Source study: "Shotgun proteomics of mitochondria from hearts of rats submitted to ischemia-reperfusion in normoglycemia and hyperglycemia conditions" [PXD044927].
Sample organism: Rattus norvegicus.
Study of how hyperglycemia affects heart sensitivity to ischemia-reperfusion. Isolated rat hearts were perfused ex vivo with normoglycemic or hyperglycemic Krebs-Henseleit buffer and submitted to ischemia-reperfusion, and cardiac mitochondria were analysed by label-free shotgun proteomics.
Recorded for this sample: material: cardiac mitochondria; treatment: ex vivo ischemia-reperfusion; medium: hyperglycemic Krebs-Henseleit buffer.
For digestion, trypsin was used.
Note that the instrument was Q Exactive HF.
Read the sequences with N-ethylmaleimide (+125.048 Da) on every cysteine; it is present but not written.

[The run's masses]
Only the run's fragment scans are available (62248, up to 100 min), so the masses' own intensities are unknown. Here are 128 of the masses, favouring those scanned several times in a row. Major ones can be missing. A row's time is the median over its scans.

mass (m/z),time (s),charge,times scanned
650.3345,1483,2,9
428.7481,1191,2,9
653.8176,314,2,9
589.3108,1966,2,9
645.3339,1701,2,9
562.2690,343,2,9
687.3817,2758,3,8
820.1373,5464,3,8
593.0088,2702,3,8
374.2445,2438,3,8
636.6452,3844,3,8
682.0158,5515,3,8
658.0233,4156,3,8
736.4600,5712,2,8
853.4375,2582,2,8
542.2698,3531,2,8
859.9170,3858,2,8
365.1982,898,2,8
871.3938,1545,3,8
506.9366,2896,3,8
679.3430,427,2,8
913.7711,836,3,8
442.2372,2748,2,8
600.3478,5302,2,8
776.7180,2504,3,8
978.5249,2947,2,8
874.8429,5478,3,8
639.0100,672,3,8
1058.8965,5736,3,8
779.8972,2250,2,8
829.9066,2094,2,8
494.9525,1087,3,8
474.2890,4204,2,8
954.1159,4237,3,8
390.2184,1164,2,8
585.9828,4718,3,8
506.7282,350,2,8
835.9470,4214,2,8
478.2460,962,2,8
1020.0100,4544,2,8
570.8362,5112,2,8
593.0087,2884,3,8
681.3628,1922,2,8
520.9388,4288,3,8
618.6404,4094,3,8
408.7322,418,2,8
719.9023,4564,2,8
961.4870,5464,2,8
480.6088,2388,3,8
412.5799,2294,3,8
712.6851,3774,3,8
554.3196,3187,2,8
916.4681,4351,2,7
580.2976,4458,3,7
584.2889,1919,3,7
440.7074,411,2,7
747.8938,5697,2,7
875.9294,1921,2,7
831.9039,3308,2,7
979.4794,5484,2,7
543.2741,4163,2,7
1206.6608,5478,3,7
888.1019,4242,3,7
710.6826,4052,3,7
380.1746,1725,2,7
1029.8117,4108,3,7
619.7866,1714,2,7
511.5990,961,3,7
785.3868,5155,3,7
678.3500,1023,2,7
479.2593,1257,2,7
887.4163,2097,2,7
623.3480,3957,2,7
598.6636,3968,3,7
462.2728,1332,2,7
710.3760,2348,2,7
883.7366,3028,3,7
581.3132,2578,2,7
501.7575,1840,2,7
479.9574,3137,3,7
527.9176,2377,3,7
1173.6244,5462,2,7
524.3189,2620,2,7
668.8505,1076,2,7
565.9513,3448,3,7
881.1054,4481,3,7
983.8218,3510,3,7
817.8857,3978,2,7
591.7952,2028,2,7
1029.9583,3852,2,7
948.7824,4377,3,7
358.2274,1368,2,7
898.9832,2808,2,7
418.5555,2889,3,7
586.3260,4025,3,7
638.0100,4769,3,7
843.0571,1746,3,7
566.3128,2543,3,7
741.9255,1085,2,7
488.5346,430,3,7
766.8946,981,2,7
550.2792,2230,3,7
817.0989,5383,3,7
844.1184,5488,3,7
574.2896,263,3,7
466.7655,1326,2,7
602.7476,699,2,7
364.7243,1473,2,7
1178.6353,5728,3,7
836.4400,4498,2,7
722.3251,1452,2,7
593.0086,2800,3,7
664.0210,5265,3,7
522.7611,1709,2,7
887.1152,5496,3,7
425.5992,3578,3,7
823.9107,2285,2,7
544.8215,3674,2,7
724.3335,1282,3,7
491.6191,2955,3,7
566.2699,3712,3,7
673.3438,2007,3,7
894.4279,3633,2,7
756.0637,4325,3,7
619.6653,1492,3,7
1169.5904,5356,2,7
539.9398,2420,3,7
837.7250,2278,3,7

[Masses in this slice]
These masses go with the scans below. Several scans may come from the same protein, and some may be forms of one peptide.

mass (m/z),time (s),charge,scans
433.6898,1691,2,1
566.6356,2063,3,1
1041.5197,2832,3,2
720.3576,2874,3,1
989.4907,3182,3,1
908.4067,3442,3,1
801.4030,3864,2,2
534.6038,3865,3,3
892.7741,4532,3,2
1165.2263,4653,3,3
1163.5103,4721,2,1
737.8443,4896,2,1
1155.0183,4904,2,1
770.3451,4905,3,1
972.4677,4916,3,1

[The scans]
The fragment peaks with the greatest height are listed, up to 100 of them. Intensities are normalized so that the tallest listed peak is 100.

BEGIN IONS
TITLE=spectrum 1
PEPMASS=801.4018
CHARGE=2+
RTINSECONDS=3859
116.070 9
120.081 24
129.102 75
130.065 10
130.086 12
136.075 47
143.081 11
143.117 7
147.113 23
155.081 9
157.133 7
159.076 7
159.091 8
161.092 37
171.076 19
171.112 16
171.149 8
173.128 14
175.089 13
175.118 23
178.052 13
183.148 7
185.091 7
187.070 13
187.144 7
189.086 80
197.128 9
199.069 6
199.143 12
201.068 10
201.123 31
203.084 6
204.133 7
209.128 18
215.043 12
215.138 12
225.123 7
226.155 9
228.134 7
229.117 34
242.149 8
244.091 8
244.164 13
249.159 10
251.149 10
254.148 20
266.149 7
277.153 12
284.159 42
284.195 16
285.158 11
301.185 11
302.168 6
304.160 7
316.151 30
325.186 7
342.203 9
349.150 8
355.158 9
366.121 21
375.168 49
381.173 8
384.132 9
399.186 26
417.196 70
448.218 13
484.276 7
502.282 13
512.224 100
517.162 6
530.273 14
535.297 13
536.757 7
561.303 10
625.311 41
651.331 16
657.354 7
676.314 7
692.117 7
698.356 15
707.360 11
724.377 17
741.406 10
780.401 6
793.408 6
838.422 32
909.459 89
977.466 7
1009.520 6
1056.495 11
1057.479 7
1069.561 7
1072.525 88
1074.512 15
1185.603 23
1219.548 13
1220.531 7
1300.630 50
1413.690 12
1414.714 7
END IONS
Ranked matches:
#1 TSLDLYANVIHCK (very high)
Source protein: Isocitrate dehydrogenase [NAD] subunit gamma 1, mitochondrial (Idh3g, P41565)
Labelled peaks: y1-H2O at 129.10 | y1-NH3 at 130.09 | immonium Y at 136.08 | y1 at 147.11 | a2 at 161.09 | b2-H2O at 171.08 | internal SL-CO at 173.13 | b2 at 189.09 | internal SL at 201.12 | internal LD at 229.12 | internal LY-CO at 249.16 | internal IH at 251.15 | internal LY at 277.15 | b3-H2O at 284.16 | b3 at 302.17 | internal SLD at 316.15 | internal LDL at 342.20 | internal YAN at 349.15 | internal HC at 366.12 | y2 at 375.17 | b4-H2O at 399.19 | b4 at 417.20 | internal YANV at 448.22 | a5 at 502.28 | y3 at 512.22 | b5 at 530.27 | y4 at 625.31 | y11-H2O 2+ at 698.36 | y11 2+ at 707.36 | y5 at 724.38 | y6 at 838.42 | y7 at 909.46 | y8 at 1072.53 | y9 at 1185.60 | y10 at 1300.63

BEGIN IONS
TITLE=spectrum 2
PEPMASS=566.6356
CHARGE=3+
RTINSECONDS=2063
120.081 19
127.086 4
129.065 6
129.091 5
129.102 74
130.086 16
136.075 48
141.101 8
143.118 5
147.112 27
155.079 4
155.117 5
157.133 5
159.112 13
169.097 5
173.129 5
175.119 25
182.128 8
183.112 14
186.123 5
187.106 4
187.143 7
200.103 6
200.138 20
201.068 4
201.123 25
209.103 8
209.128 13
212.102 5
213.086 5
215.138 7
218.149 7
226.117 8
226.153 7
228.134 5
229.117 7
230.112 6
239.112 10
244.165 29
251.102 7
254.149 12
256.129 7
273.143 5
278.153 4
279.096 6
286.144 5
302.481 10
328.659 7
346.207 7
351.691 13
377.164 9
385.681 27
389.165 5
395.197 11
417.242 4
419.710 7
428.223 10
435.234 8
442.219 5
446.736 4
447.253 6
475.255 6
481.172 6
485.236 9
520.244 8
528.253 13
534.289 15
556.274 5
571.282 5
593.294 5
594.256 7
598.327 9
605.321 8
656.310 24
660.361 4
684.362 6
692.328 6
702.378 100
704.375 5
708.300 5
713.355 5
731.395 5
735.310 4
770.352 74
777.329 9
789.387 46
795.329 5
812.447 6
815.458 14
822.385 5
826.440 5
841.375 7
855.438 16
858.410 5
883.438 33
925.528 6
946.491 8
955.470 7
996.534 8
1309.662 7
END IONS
Ranked matches:
#1 DGRGAAQNIIPASTGAAK (very high)
Source protein: Glyceraldehyde-3-phosphate dehydrogenase (Gapdh, P04797)
Labelled peaks: y1-H2O at 129.10 | y1-NH3 at 130.09 | y1 at 147.11 | internal GAA at 200.10 | y2-H2O at 200.14 | y2-NH3 at 201.12 | internal TGA-H2O at 212.10 | y2 at 218.15 | internal TGA at 230.11 | internal PAS at 256.13 | b7 2+ at 328.66 | y4 at 346.21 | y8 2+ at 351.69 | b8-NH3 2+ at 377.16 | b8 2+ at 385.68 | b9 2+ at 442.22 | y5 at 447.25 | internal PASTGA at 485.24 | b6 at 528.25 | y6 at 534.29 | y7 at 605.32 | b7 at 656.31 | y8-H2O at 684.36 | y8 at 702.38 | b8 at 770.35 | y9 at 815.46 | a9 at 855.44 | b9 at 883.44 | b10 at 996.53

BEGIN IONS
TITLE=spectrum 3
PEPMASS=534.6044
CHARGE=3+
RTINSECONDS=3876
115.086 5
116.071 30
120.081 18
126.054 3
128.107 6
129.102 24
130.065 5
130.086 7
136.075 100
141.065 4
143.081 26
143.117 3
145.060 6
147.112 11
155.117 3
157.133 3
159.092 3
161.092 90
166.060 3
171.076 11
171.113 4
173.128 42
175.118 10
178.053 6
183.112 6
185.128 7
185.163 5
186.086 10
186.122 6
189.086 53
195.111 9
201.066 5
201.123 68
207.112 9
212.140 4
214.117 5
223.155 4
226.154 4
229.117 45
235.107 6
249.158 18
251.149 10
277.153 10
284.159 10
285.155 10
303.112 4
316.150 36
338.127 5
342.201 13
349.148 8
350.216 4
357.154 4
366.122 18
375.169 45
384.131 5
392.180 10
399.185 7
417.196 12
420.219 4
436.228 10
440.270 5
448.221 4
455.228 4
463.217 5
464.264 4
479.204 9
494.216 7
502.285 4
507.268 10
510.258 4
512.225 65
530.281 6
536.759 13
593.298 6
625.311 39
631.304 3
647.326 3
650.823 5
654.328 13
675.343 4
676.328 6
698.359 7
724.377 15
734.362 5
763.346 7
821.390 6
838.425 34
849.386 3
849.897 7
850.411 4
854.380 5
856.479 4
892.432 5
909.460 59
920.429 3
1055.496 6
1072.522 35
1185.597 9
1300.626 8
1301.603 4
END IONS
Same neutral mass as scan 1, in a different charge state and at about the same time. Recurring here: scan 1's y3, y4, y5, y6, y7, y8, y9 and y10.
Ranked matches:
#1 TSLDLYANVIHCK (very high)
Source protein: Isocitrate dehydrogenase [NAD] subunit gamma 1, mitochondrial (Idh3g, P41565)
Labelled peaks: y1-H2O at 129.10 | y1-NH3 at 130.09 | immonium Y at 136.08 | y1 at 147.11 | a2 at 161.09 | b2-H2O at 171.08 | internal SL-CO at 173.13 | internal SL-H2O at 183.11 | internal AN at 186.09 | internal NV-CO at 186.12 | b2 at 189.09 | internal SL at 201.12 | internal YA-CO at 207.11 | internal NV at 214.12 | internal IH-CO at 223.16 | internal LD at 229.12 | internal YA at 235.11 | internal LY-CO at 249.16 | internal IH at 251.15 | internal LY at 277.15 | b3-H2O at 284.16 | internal ANV at 285.16 | internal SLD at 316.15 | internal HC-CO at 338.13 | internal LDL at 342.20 | internal YAN at 349.15 | internal VIH at 350.22 | internal HC at 366.12 | y2 at 375.17 | internal DLY at 392.18 | b4-H2O at 399.19 | b4 at 417.20 | y7 2+ at 455.23 | internal DLYA at 463.22 | internal IHC at 479.20 | y3-H2O at 494.22 | a5 at 502.29 | y3 at 512.23 | b5 at 530.28 | y8 2+ at 536.76 | y9 2+ at 593.30 | y4 at 625.31 | y10 2+ at 650.82 | b6-H2O at 675.34 | y11-H2O 2+ at 698.36 | y5 at 724.38 | y6-NH3 at 821.39 | y6 at 838.43 | y7-NH3 at 892.43 | y7 at 909.46 | y8-NH3 at 1055.50 | y8 at 1072.52 | y9 at 1185.60 | y10 at 1300.63

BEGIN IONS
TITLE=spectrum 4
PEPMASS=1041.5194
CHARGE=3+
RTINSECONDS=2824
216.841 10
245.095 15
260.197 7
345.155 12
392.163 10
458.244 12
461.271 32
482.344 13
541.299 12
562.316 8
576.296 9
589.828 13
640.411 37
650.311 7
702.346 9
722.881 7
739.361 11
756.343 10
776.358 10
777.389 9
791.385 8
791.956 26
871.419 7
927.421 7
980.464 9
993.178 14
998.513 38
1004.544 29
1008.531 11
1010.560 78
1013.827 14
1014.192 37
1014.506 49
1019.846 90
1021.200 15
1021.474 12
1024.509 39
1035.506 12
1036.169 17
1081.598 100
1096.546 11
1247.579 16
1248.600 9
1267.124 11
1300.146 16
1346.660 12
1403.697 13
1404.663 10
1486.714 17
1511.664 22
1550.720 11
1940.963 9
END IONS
Ranked matches:
#1 RVIISTPSADAPMFVMGVNHEKYDNSLK picked at isotope +3 (moderate)
#2 RVIISTPSADAPMFVMGVN[Deamidated]HEKYDNSLK picked at isotope +2 (very low)
The extra dalton could be deamidation or an isotope peak.
Source protein: a variant or close relative of Glyceraldehyde-3-phosphate dehydrogenase (Gapdh, P04797)
Labelled peaks under the best match: y2 at 260.20 | y4 at 461.27 | b4 at 482.34 | y5 at 576.30 | y12 2+ at 702.35 | y6 at 739.36 | y11 at 1346.66 | y12 at 1403.70

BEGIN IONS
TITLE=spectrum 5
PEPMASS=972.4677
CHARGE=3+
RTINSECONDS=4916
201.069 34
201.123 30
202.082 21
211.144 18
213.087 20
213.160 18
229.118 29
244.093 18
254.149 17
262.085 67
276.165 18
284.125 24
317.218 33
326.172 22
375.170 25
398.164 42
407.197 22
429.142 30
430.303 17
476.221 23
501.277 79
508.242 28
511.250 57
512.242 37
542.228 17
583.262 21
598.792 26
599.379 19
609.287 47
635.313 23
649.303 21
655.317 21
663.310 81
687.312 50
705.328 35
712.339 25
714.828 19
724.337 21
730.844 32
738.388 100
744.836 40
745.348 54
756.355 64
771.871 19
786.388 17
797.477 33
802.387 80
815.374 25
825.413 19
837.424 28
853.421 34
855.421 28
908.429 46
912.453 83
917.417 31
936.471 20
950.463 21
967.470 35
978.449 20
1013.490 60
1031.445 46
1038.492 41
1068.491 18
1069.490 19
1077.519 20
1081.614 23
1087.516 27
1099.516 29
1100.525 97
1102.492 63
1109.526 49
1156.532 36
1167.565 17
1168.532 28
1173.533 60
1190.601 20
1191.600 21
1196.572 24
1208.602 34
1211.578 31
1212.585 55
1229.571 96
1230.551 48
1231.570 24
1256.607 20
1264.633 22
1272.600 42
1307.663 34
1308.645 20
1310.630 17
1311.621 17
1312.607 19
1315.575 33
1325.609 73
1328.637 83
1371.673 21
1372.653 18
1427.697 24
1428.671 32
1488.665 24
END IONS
Ranked matches:
#1 DPANIKWGDAGAEYVVESTGVFTTMEK (very high)
Source protein: Glyceraldehyde-3-phosphate dehydrogenase (Gapdh, P04797)
Labelled peaks: b2 at 213.09 | internal GDA at 244.09 | b3 at 284.13 | b4 at 398.16 | y3 at 407.20 | y4 at 508.24 | b5 at 511.25 | b12 2+ at 598.79 | y5 at 609.29 | b13 2+ at 663.31 | b14 2+ at 744.84 | y6 at 756.36 | b7 at 825.41 | y7-H2O at 837.42 | y7 at 855.42 | b17 2+ at 908.43 | y8 at 912.45 | y9 at 1013.49 | b10 at 1068.49 | b10 isotope at 1069.49 | y10 at 1100.53 | b12 at 1196.57 | y11-H2O at 1211.58 | y11 at 1229.57 | y12-H2O at 1310.63 | y12-NH3 at 1311.62 | b13 at 1325.61 | y12 at 1328.64 | y13 at 1427.70 | b14 at 1488.67

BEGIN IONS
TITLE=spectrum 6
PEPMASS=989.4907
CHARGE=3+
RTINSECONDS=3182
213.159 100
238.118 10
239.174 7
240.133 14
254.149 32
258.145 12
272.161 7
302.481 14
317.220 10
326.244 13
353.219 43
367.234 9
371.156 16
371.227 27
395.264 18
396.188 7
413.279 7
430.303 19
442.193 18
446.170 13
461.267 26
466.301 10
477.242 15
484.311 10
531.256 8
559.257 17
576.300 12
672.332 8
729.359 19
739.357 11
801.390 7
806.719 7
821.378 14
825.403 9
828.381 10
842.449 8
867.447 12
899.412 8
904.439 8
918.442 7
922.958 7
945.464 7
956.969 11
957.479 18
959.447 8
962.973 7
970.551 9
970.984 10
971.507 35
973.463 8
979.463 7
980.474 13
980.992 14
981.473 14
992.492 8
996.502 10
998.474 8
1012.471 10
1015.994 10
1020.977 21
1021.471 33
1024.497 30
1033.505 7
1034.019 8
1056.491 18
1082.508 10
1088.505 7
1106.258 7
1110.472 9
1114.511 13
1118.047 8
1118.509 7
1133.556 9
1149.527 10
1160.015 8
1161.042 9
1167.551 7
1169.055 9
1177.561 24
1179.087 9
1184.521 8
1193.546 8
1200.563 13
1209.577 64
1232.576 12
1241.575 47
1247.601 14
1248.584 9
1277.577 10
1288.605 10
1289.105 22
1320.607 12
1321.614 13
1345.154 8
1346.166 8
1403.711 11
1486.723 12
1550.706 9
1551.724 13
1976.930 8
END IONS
Ranked matches:
#1 VIISTPSADAPMFVMGVNHEKYDNSLK picked at isotope +3 (low)
#2 VIISTPSADAPMFVMGVN[Deamidated]HEKYDNSLK picked at isotope +2 (very low)
The extra dalton could be deamidation or an isotope peak.
Source protein: a variant or close relative of Glyceraldehyde-3-phosphate dehydrogenase (Gapdh, P04797)
Labelled peaks under the best match: b2 at 213.16 | b3 at 326.24 | b4-H2O at 395.26 | b4 at 413.28 | y4 at 461.27 | y5 at 576.30 | y6 at 739.36 | y7 at 867.45 | y8-NH3 at 979.46 | y8-NH3 isotope at 980.47 | y8-NH3 2nd isotope at 981.47 | y8 at 996.50 | y9 at 1133.56 | y10 at 1247.60 | y12 at 1403.71

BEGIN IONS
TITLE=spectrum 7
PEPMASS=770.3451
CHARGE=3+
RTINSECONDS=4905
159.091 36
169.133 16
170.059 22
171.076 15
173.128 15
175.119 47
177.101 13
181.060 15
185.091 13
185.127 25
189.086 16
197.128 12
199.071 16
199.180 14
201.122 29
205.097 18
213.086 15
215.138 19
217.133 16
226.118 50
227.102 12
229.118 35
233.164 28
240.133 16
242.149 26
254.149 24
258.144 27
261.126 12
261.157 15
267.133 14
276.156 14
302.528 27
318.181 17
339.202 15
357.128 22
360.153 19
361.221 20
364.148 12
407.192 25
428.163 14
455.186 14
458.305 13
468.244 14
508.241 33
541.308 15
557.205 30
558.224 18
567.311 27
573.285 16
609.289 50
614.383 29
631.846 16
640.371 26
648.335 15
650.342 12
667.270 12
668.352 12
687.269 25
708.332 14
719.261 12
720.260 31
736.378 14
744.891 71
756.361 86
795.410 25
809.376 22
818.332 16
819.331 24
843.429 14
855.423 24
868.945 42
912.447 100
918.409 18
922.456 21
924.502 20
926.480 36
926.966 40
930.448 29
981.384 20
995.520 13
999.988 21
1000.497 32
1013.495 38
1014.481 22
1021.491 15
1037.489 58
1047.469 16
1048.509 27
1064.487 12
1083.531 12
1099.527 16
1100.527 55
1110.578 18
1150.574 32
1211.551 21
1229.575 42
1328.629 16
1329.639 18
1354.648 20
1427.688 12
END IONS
Ranked matches:
#1 WGDAGAEYVMESTGVFTTMEK (very high)
Source protein: a variant or close relative of Glyceraldehyde-3-phosphate dehydrogenase (Gapdh, P04797)
Labelled peaks: immonium W at 159.09 | y2-H2O at 258.14 | y2 at 276.16 | internal AEY at 364.15 | y3 at 407.19 | y4 at 508.24 | b6 at 558.22 | y5 at 609.29 | b7 at 687.27 | y6 at 756.36 | y7 at 855.42 | y8 at 912.45 | y9 at 1013.50 | y10 at 1100.53 | y11-H2O at 1211.55 | y11 at 1229.58

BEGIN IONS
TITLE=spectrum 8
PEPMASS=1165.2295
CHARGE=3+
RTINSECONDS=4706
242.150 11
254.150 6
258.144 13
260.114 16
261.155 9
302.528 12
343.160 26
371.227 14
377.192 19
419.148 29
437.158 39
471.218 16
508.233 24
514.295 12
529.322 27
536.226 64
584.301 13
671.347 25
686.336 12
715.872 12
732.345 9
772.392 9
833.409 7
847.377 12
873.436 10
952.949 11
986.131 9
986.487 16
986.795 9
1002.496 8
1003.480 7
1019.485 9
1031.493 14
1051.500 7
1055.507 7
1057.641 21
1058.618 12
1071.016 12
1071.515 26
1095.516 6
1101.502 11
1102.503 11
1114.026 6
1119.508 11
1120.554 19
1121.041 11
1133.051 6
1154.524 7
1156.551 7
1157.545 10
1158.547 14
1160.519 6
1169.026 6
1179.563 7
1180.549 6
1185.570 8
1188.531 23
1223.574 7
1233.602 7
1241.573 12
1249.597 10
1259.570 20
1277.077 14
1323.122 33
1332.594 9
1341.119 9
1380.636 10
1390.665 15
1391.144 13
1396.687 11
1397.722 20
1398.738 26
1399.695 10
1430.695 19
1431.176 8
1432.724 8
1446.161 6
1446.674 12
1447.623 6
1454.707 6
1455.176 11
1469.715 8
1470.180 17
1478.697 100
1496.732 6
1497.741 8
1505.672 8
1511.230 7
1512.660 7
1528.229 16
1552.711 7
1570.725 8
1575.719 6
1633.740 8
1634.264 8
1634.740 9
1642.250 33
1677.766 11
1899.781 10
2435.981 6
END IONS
Ranked matches:
#1 HACVPVDFEEVHVSSNADEEDIRNAIMAIR picked at isotope +2 (high)
Source protein: Isocitrate dehydrogenase [NAD] subunit gamma 1, mitochondrial (Idh3g, P41565)
Labelled peaks: b3-H2O at 419.15 | b3 at 437.16 | a4 at 508.23 | y9 2+ at 529.32 | b4 at 536.23 | y12 2+ at 715.87 | b6 at 732.35 | b7 at 847.38 | y17 2+ at 952.95 | y18 2+ at 1002.50 | y9 at 1057.64 | y19 2+ at 1071.02 | y19 2+ isotope at 1071.52 | y20 2+ at 1120.55 | p-H2O 3+ at 1158.55 | y22 2+ at 1249.60 | y23 2+ at 1323.12 | y24 2+ at 1380.64 | y26-H2O 2+ at 1469.72 | y26-NH3 2+ at 1470.18 | y26 2+ at 1478.70 | y27 2+ at 1528.23 | y28-NH3 2+ at 1633.74 | y28 2+ at 1642.25 | y29 2+ at 1677.77

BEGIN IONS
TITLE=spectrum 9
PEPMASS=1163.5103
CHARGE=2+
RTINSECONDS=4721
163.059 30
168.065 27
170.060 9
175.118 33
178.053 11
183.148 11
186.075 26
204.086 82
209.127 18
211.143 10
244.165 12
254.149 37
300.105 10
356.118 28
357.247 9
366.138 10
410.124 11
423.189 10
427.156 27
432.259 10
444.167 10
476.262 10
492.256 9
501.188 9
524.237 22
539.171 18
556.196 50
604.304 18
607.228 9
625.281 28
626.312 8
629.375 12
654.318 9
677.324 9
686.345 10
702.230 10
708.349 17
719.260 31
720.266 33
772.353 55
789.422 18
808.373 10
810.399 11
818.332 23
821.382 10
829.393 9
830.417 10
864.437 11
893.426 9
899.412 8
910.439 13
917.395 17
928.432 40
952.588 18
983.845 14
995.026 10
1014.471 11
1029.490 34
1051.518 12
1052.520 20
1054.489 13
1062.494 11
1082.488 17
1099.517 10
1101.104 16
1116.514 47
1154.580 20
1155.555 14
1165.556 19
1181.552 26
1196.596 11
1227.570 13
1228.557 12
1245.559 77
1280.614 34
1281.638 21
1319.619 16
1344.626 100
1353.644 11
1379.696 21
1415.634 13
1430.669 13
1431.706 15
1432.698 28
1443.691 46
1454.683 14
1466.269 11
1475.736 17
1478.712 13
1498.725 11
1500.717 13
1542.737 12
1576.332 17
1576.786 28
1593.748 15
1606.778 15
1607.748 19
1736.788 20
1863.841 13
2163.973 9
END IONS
Ranked matches:
#1 WGDAGAEYVMESTGVFTTM[Oxidation]EK picked at isotope +1 (moderate)
#2 WGDAGAEYMVESTGVFTTM[Oxidation]EK picked at isotope +1 (very low)
The order of two neighbouring residues is in doubt.
Source protein: a variant or close relative of Glyceraldehyde-3-phosphate dehydrogenase (Gapdh, P04797), if the peptide is right
Labelled peaks under the best match: y3 at 423.19 | y4 at 524.24 | y5 at 625.28 | y6-CH4SO at 708.35 | y6 at 772.35 | y8-CH4SO at 864.44 | y8-H2O at 910.44 | y8 at 928.43 | y9 at 1029.49 | y10-CH4SO at 1052.52 | y10 at 1116.51 | y11-H2O at 1227.57 | y11-NH3 at 1228.56 | y11 at 1245.56

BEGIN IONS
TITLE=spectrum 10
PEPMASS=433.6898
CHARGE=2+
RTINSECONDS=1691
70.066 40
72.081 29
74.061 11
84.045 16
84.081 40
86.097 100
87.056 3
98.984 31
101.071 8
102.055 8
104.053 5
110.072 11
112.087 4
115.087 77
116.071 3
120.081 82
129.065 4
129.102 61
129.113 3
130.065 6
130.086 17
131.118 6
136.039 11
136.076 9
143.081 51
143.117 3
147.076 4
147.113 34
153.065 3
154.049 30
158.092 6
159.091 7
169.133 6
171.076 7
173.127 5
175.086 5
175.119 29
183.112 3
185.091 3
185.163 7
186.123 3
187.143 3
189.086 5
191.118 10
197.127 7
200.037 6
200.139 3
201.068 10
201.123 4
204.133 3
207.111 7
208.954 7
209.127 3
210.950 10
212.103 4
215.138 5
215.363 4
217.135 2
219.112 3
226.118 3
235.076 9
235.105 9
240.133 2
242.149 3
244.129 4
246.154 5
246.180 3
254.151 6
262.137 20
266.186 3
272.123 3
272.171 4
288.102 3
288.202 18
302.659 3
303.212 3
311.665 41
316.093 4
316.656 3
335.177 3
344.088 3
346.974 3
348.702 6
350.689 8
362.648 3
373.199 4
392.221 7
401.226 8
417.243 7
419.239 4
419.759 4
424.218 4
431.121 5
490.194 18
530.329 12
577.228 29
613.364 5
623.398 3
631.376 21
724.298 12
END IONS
Ranked matches:
#1 AAFSCDK (very high)
Source protein: Glyceraldehyde-3-phosphate dehydrogenase (Gapdh, P04797)
Labelled peaks: immonium K-NH3 at 84.08 | a2 at 115.09 | immonium F at 120.08 | y1-H2O at 129.10 | y1-NH3 at 130.09 | b2 at 143.08 | y1 at 147.11 | y2-H2O at 244.13 | y2 at 262.14 | y5 2+ at 362.65 | internal SCD at 431.12 | y3 at 490.19 | y4 at 577.23 | y5 at 724.30

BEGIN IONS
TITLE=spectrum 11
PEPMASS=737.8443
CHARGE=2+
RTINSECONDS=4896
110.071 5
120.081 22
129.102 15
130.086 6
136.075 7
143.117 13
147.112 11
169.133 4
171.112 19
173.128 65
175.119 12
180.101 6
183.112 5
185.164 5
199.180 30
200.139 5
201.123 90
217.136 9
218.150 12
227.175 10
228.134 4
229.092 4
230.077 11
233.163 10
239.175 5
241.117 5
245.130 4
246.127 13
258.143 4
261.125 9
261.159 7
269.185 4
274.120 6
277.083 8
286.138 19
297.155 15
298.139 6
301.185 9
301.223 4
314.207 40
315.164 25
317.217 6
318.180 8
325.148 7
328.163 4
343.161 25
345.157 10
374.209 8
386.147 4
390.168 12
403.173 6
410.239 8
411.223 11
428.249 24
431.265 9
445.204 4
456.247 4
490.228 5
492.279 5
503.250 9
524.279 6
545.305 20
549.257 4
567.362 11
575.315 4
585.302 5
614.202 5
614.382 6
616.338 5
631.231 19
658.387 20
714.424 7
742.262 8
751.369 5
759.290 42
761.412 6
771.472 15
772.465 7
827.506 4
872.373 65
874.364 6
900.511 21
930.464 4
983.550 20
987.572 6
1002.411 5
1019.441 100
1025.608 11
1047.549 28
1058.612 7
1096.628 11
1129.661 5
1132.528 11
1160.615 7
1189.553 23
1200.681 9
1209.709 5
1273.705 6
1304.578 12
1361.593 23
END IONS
Ranked matches:
#1 LGDGLFLQCCR (very high)
Source protein: Isocitrate dehydrogenase [NAD] subunit gamma 1, mitochondrial (Idh3g, P41565)
Labelled peaks: immonium F at 120.08 | a2 at 143.12 | b2 at 171.11 | y1 at 175.12 | internal GDG at 230.08 | a3 at 258.14 | b3 at 286.14 | a4 at 315.16 | internal GLF at 318.18 | b4-H2O at 325.15 | b4 at 343.16 | y2-NH3 at 386.15 | y2 at 403.17 | a5 at 428.25 | internal GLFL at 431.27 | b5 at 456.25 | b6-H2O at 585.30 | y3-NH3 at 614.20 | y3 at 631.23 | y4-NH3 at 742.26 | y4 at 759.29 | y5 at 872.37 | y6-NH3 at 1002.41 | y6 at 1019.44 | y7 at 1132.53 | y8 at 1189.55 | y9 at 1304.58 | y10 at 1361.59
Probably mixed in: TVLIM[Oxidation]ELINNVAK [z=2] - y1 at 147.11 | b2 at 201.12 | y2 at 218.15 | b3 at 314.21 | y3 at 317.22 | y5 at 545.31 | y6 at 658.39 | y7 at 771.47 | y8 at 900.51 | y9 at 1047.55

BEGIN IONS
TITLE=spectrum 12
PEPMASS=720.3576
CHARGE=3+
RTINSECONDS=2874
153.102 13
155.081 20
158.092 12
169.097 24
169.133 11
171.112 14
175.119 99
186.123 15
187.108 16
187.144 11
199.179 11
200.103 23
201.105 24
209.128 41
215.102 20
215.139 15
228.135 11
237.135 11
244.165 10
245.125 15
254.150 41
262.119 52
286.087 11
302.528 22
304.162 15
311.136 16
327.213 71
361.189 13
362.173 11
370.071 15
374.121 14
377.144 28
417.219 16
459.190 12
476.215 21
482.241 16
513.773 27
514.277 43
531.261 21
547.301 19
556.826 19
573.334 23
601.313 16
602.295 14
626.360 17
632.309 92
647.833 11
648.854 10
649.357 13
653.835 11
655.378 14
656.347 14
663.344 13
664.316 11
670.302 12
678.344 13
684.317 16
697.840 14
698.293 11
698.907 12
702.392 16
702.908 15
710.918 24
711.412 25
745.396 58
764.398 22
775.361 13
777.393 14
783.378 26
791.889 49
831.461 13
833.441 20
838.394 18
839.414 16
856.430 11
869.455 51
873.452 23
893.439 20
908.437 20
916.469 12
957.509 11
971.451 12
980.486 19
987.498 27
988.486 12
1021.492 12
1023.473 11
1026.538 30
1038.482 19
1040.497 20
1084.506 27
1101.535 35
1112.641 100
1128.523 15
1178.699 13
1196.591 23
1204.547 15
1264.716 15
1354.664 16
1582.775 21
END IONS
Ranked matches: none found

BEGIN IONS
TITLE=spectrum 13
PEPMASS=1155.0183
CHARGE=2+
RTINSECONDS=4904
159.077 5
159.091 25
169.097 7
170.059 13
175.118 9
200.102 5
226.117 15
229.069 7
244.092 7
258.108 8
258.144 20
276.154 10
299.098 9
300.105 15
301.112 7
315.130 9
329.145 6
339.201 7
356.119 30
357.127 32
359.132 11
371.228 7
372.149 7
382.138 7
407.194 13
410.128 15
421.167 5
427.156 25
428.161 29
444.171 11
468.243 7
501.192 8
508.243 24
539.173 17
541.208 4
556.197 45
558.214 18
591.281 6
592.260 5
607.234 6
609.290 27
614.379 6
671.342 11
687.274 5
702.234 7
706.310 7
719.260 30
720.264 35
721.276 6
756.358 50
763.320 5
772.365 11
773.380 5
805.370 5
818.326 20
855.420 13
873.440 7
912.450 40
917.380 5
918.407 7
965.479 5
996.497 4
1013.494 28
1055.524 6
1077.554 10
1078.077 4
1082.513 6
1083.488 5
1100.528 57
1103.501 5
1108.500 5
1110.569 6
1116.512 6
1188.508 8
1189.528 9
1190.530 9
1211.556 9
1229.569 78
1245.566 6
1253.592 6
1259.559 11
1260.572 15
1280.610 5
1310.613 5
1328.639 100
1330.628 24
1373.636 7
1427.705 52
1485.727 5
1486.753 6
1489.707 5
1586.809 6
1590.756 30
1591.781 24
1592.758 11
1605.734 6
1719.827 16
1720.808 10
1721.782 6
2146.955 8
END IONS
Same neutral mass as scan 7, in a different charge state and at about the same time. Shared peaks include that scan's y4, y5, y6, y7, y8, y9, y10 and y11.
Ranked matches:
#1 WGDAGAEYVMESTGVFTTMEK (moderate)
#2 WGDAGAEYMVESTGVFTTMEK (very low)
The order of two neighbouring residues is in doubt.
Source protein: a variant or close relative of Glyceraldehyde-3-phosphate dehydrogenase (Gapdh, P04797), if the peptide is right
Labelled peaks under the best match: immonium W at 159.09 | internal AGA at 200.10 | internal GDA at 244.09 | internal GAE at 258.11 | y2-H2O at 258.14 | y2 at 276.15 | internal GDAG at 301.11 | internal DAGA at 315.13 | internal AGAE at 329.15 | b3 at 359.13 | y3 at 407.19 | y4 at 508.24 | y5-H2O at 591.28 | y5-NH3 at 592.26 | y5 at 609.29 | b7 at 687.27 | y6 at 756.36 | y7 at 855.42 | y8 at 912.45 | y9 at 1013.49 | y10-H2O at 1082.51 | y10 at 1100.53 | y11-H2O at 1211.56 | y11 at 1229.57
Probably mixed in: SAVLISSKPGCFVAGADINMLASCTTPQEAAR [z=3] - b2 at 159.08 | y1 at 175.12 | b4 at 371.23 | y6 at 671.34 | y8 at 873.44 | y11 at 1259.56

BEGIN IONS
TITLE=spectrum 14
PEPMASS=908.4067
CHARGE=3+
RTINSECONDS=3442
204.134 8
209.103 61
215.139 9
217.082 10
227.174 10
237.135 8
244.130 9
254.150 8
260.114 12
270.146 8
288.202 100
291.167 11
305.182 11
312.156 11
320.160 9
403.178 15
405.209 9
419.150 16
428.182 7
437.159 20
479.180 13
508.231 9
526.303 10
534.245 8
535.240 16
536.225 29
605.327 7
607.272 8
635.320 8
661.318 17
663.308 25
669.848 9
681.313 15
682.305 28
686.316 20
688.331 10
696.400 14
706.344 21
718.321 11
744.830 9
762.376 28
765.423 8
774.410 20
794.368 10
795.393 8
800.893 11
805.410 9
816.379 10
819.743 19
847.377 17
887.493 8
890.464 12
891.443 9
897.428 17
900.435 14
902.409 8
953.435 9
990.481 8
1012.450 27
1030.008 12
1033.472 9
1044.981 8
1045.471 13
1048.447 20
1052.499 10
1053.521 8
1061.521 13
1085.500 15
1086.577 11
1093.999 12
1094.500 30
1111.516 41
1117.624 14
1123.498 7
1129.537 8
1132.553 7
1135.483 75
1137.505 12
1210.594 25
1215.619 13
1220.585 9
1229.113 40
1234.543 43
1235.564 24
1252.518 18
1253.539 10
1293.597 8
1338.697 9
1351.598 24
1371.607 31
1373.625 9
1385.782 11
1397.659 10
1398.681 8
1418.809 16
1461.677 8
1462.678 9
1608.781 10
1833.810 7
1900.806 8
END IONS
Ranked matches:
#1 HACVPVDFEEVHVSSNADEEDIR picked at isotope +1 (very high)
Source protein: Isocitrate dehydrogenase [NAD] subunit gamma 1, mitochondrial (Idh3g, P41565)
Labelled peaks: b2 at 209.10 | y2 at 288.20 | internal PVD at 312.16 | b3-H2O at 419.15 | b3 at 437.16 | a4 at 508.23 | b4 at 536.23 | y5 at 661.32 | y12 2+ at 686.32 | b12 2+ at 744.83 | b13 2+ at 794.37 | b7 at 847.38 | p-NH3 3+ at 902.41 | y18 2+ at 1045.47 | y9 at 1048.45 | y19-NH3 2+ at 1085.50 | y19 2+ at 1094.00 | y19 2+ isotope at 1094.50 | b9 at 1123.50 | y10 at 1135.48 | y11 at 1234.54 | b10 at 1252.52 | b11 at 1351.60 | y12 at 1371.61

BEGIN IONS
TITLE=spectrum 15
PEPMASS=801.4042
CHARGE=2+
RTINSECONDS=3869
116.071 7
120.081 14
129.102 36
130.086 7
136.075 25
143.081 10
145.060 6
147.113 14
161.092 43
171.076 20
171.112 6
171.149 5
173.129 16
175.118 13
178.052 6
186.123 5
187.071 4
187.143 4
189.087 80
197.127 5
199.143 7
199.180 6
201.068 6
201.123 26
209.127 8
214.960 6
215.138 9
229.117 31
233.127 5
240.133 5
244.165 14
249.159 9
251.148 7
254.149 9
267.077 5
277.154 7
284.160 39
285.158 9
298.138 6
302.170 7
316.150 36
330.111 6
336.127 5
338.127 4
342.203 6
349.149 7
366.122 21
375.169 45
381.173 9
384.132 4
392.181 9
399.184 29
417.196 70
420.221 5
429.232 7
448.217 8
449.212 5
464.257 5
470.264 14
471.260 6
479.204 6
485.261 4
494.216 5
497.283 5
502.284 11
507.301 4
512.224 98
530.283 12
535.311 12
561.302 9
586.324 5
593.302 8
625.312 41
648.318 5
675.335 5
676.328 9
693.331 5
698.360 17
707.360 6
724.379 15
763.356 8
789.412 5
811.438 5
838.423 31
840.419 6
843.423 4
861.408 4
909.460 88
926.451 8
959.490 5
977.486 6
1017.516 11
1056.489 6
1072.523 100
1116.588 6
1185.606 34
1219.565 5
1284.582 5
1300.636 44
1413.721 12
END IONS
Same neutral mass as scan 3, in a different charge state and at about the same time. Shared peaks include scan 3's y4, y5, y6, y7, y8, y9, y9 2+ and y10.
Ranked matches:
#1 TSLDLYANVIHCK (very high)
Source protein: Isocitrate dehydrogenase [NAD] subunit gamma 1, mitochondrial (Idh3g, P41565)
Labelled peaks: y1-H2O at 129.10 | y1-NH3 at 130.09 | immonium Y at 136.08 | y1 at 147.11 | a2 at 161.09 | b2-H2O at 171.08 | internal SL-CO at 173.13 | b2 at 189.09 | internal SL at 201.12 | internal LD at 229.12 | internal LY-CO at 249.16 | internal IH at 251.15 | internal LY at 277.15 | b3-H2O at 284.16 | internal ANV at 285.16 | internal SLD-H2O at 298.14 | b3 at 302.17 | internal SLD at 316.15 | internal HC-CO at 338.13 | internal LDL at 342.20 | internal YAN at 349.15 | internal HC at 366.12 | y2 at 375.17 | internal DLY at 392.18 | b4-H2O at 399.18 | b4 at 417.20 | internal SLDL at 429.23 | internal YANV at 448.22 | internal NVIH at 464.26 | internal IHC at 479.20 | y3-H2O at 494.22 | a5 at 502.28 | y3 at 512.22 | b5 at 530.28 | y9 2+ at 593.30 | y4 at 625.31 | b6-H2O at 675.34 | y11-H2O 2+ at 698.36 | y11 2+ at 707.36 | y5 at 724.38 | y6 at 838.42 | y7 at 909.46 | b9-H2O at 959.49 | b9 at 977.49 | y8 at 1072.52 | y9 at 1185.61 | y10 at 1300.64 | y11 at 1413.72

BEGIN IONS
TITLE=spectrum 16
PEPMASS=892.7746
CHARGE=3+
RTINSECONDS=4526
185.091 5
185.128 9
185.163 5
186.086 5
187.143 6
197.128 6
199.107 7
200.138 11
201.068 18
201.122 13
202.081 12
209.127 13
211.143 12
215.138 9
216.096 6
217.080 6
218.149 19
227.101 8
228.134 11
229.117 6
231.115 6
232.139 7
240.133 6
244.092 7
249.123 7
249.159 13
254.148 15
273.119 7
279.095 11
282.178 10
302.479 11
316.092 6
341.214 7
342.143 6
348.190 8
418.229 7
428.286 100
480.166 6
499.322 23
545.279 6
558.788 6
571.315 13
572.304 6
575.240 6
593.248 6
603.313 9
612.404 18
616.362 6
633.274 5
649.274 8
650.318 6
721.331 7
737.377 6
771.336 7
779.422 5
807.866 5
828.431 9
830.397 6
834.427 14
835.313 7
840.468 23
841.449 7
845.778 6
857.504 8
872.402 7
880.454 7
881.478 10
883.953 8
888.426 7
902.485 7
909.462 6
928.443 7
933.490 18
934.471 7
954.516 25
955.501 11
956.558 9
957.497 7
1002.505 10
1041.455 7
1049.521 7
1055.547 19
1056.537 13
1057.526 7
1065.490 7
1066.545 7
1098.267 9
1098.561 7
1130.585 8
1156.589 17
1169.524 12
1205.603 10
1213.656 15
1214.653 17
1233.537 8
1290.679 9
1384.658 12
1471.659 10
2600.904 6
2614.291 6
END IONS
Ranked matches:
#1 YDNSLKIVSNASCTTNCLAPLAK (very high)
Source protein: Glyceraldehyde-3-phosphate dehydrogenase (Gapdh, P04797)
Labelled peaks: y2-H2O at 200.14 | y2-NH3 at 201.12 | y2 at 218.15 | internal SNA at 273.12 | b2 at 279.10 | internal LAP at 282.18 | y4 at 428.29 | b4 at 480.17 | y5 at 499.32 | b10-H2O 2+ at 558.79 | b5-H2O at 575.24 | b5 at 593.25 | b11 2+ at 603.31 | y6 at 612.40 | b7 at 834.43 | y7 at 840.47 | y15 2+ at 872.40 | b8 at 933.49 | y8 at 954.52 | b9-H2O at 1002.51 | y9 at 1055.55 | y10 at 1156.59 | b11 at 1205.60 | y11 at 1384.66 | y12 at 1471.66

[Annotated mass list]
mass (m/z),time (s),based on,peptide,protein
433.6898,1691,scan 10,AAFSCDK,Gapdh
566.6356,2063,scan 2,DGRGAAQNIIPASTGAAK,Gapdh
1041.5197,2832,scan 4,RVIISTPSADAPMFVMGVNHEKYDNSLK picked at isotope +3 (uncertain),a variant or close relative of Gapdh
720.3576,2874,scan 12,no label,-
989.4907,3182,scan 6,VIISTPSADAPMFVMGVNHEKYDNSLK picked at isotope +3 (uncertain),a variant or close relative of Gapdh
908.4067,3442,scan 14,HACVPVDFEEVHVSSNADEEDIR picked at isotope +1,Idh3g
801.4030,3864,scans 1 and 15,TSLDLYANVIHCK,Idh3g
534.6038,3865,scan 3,TSLDLYANVIHCK,Idh3g
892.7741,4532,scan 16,YDNSLKIVSNASCTTNCLAPLAK,Gapdh
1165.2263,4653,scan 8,HACVPVDFEEVHVSSNADEEDIRNAIMAIR picked at isotope +2,Idh3g
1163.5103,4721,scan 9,WGDAGAEYVMESTGVFTTM[Oxidation]EK picked at isotope +1 (uncertain),"a variant or close relative of Gapdh, if the peptide is right"
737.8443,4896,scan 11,LGDGLFLQCCR,Idh3g
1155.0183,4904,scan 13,WGDAGAEYVMESTGVFTTMEK (uncertain),"a variant or close relative of Gapdh, if the peptide is right"
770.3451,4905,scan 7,WGDAGAEYVMESTGVFTTMEK,a variant or close relative of Gapdh
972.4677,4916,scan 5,DPANIKWGDAGAEYVVESTGVFTTMEK,Gapdh

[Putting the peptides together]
- Scans 1, 3, 8, 11, 14 and 15: 4 peptides of Isocitrate dehydrogenase [NAD] subunit gamma 1, mitochondrial (Idh3g, P41565). These scans cover residues 79-108, 137-149 and 227-237 of its 393 residues.
- Scans 2, 4, 5, 6, 7, 10 and 16: 7 peptides of Glyceraldehyde-3-phosphate dehydrogenase (Gapdh, P04797) or of its close relatives. Scans 9 and 13 may belong here too.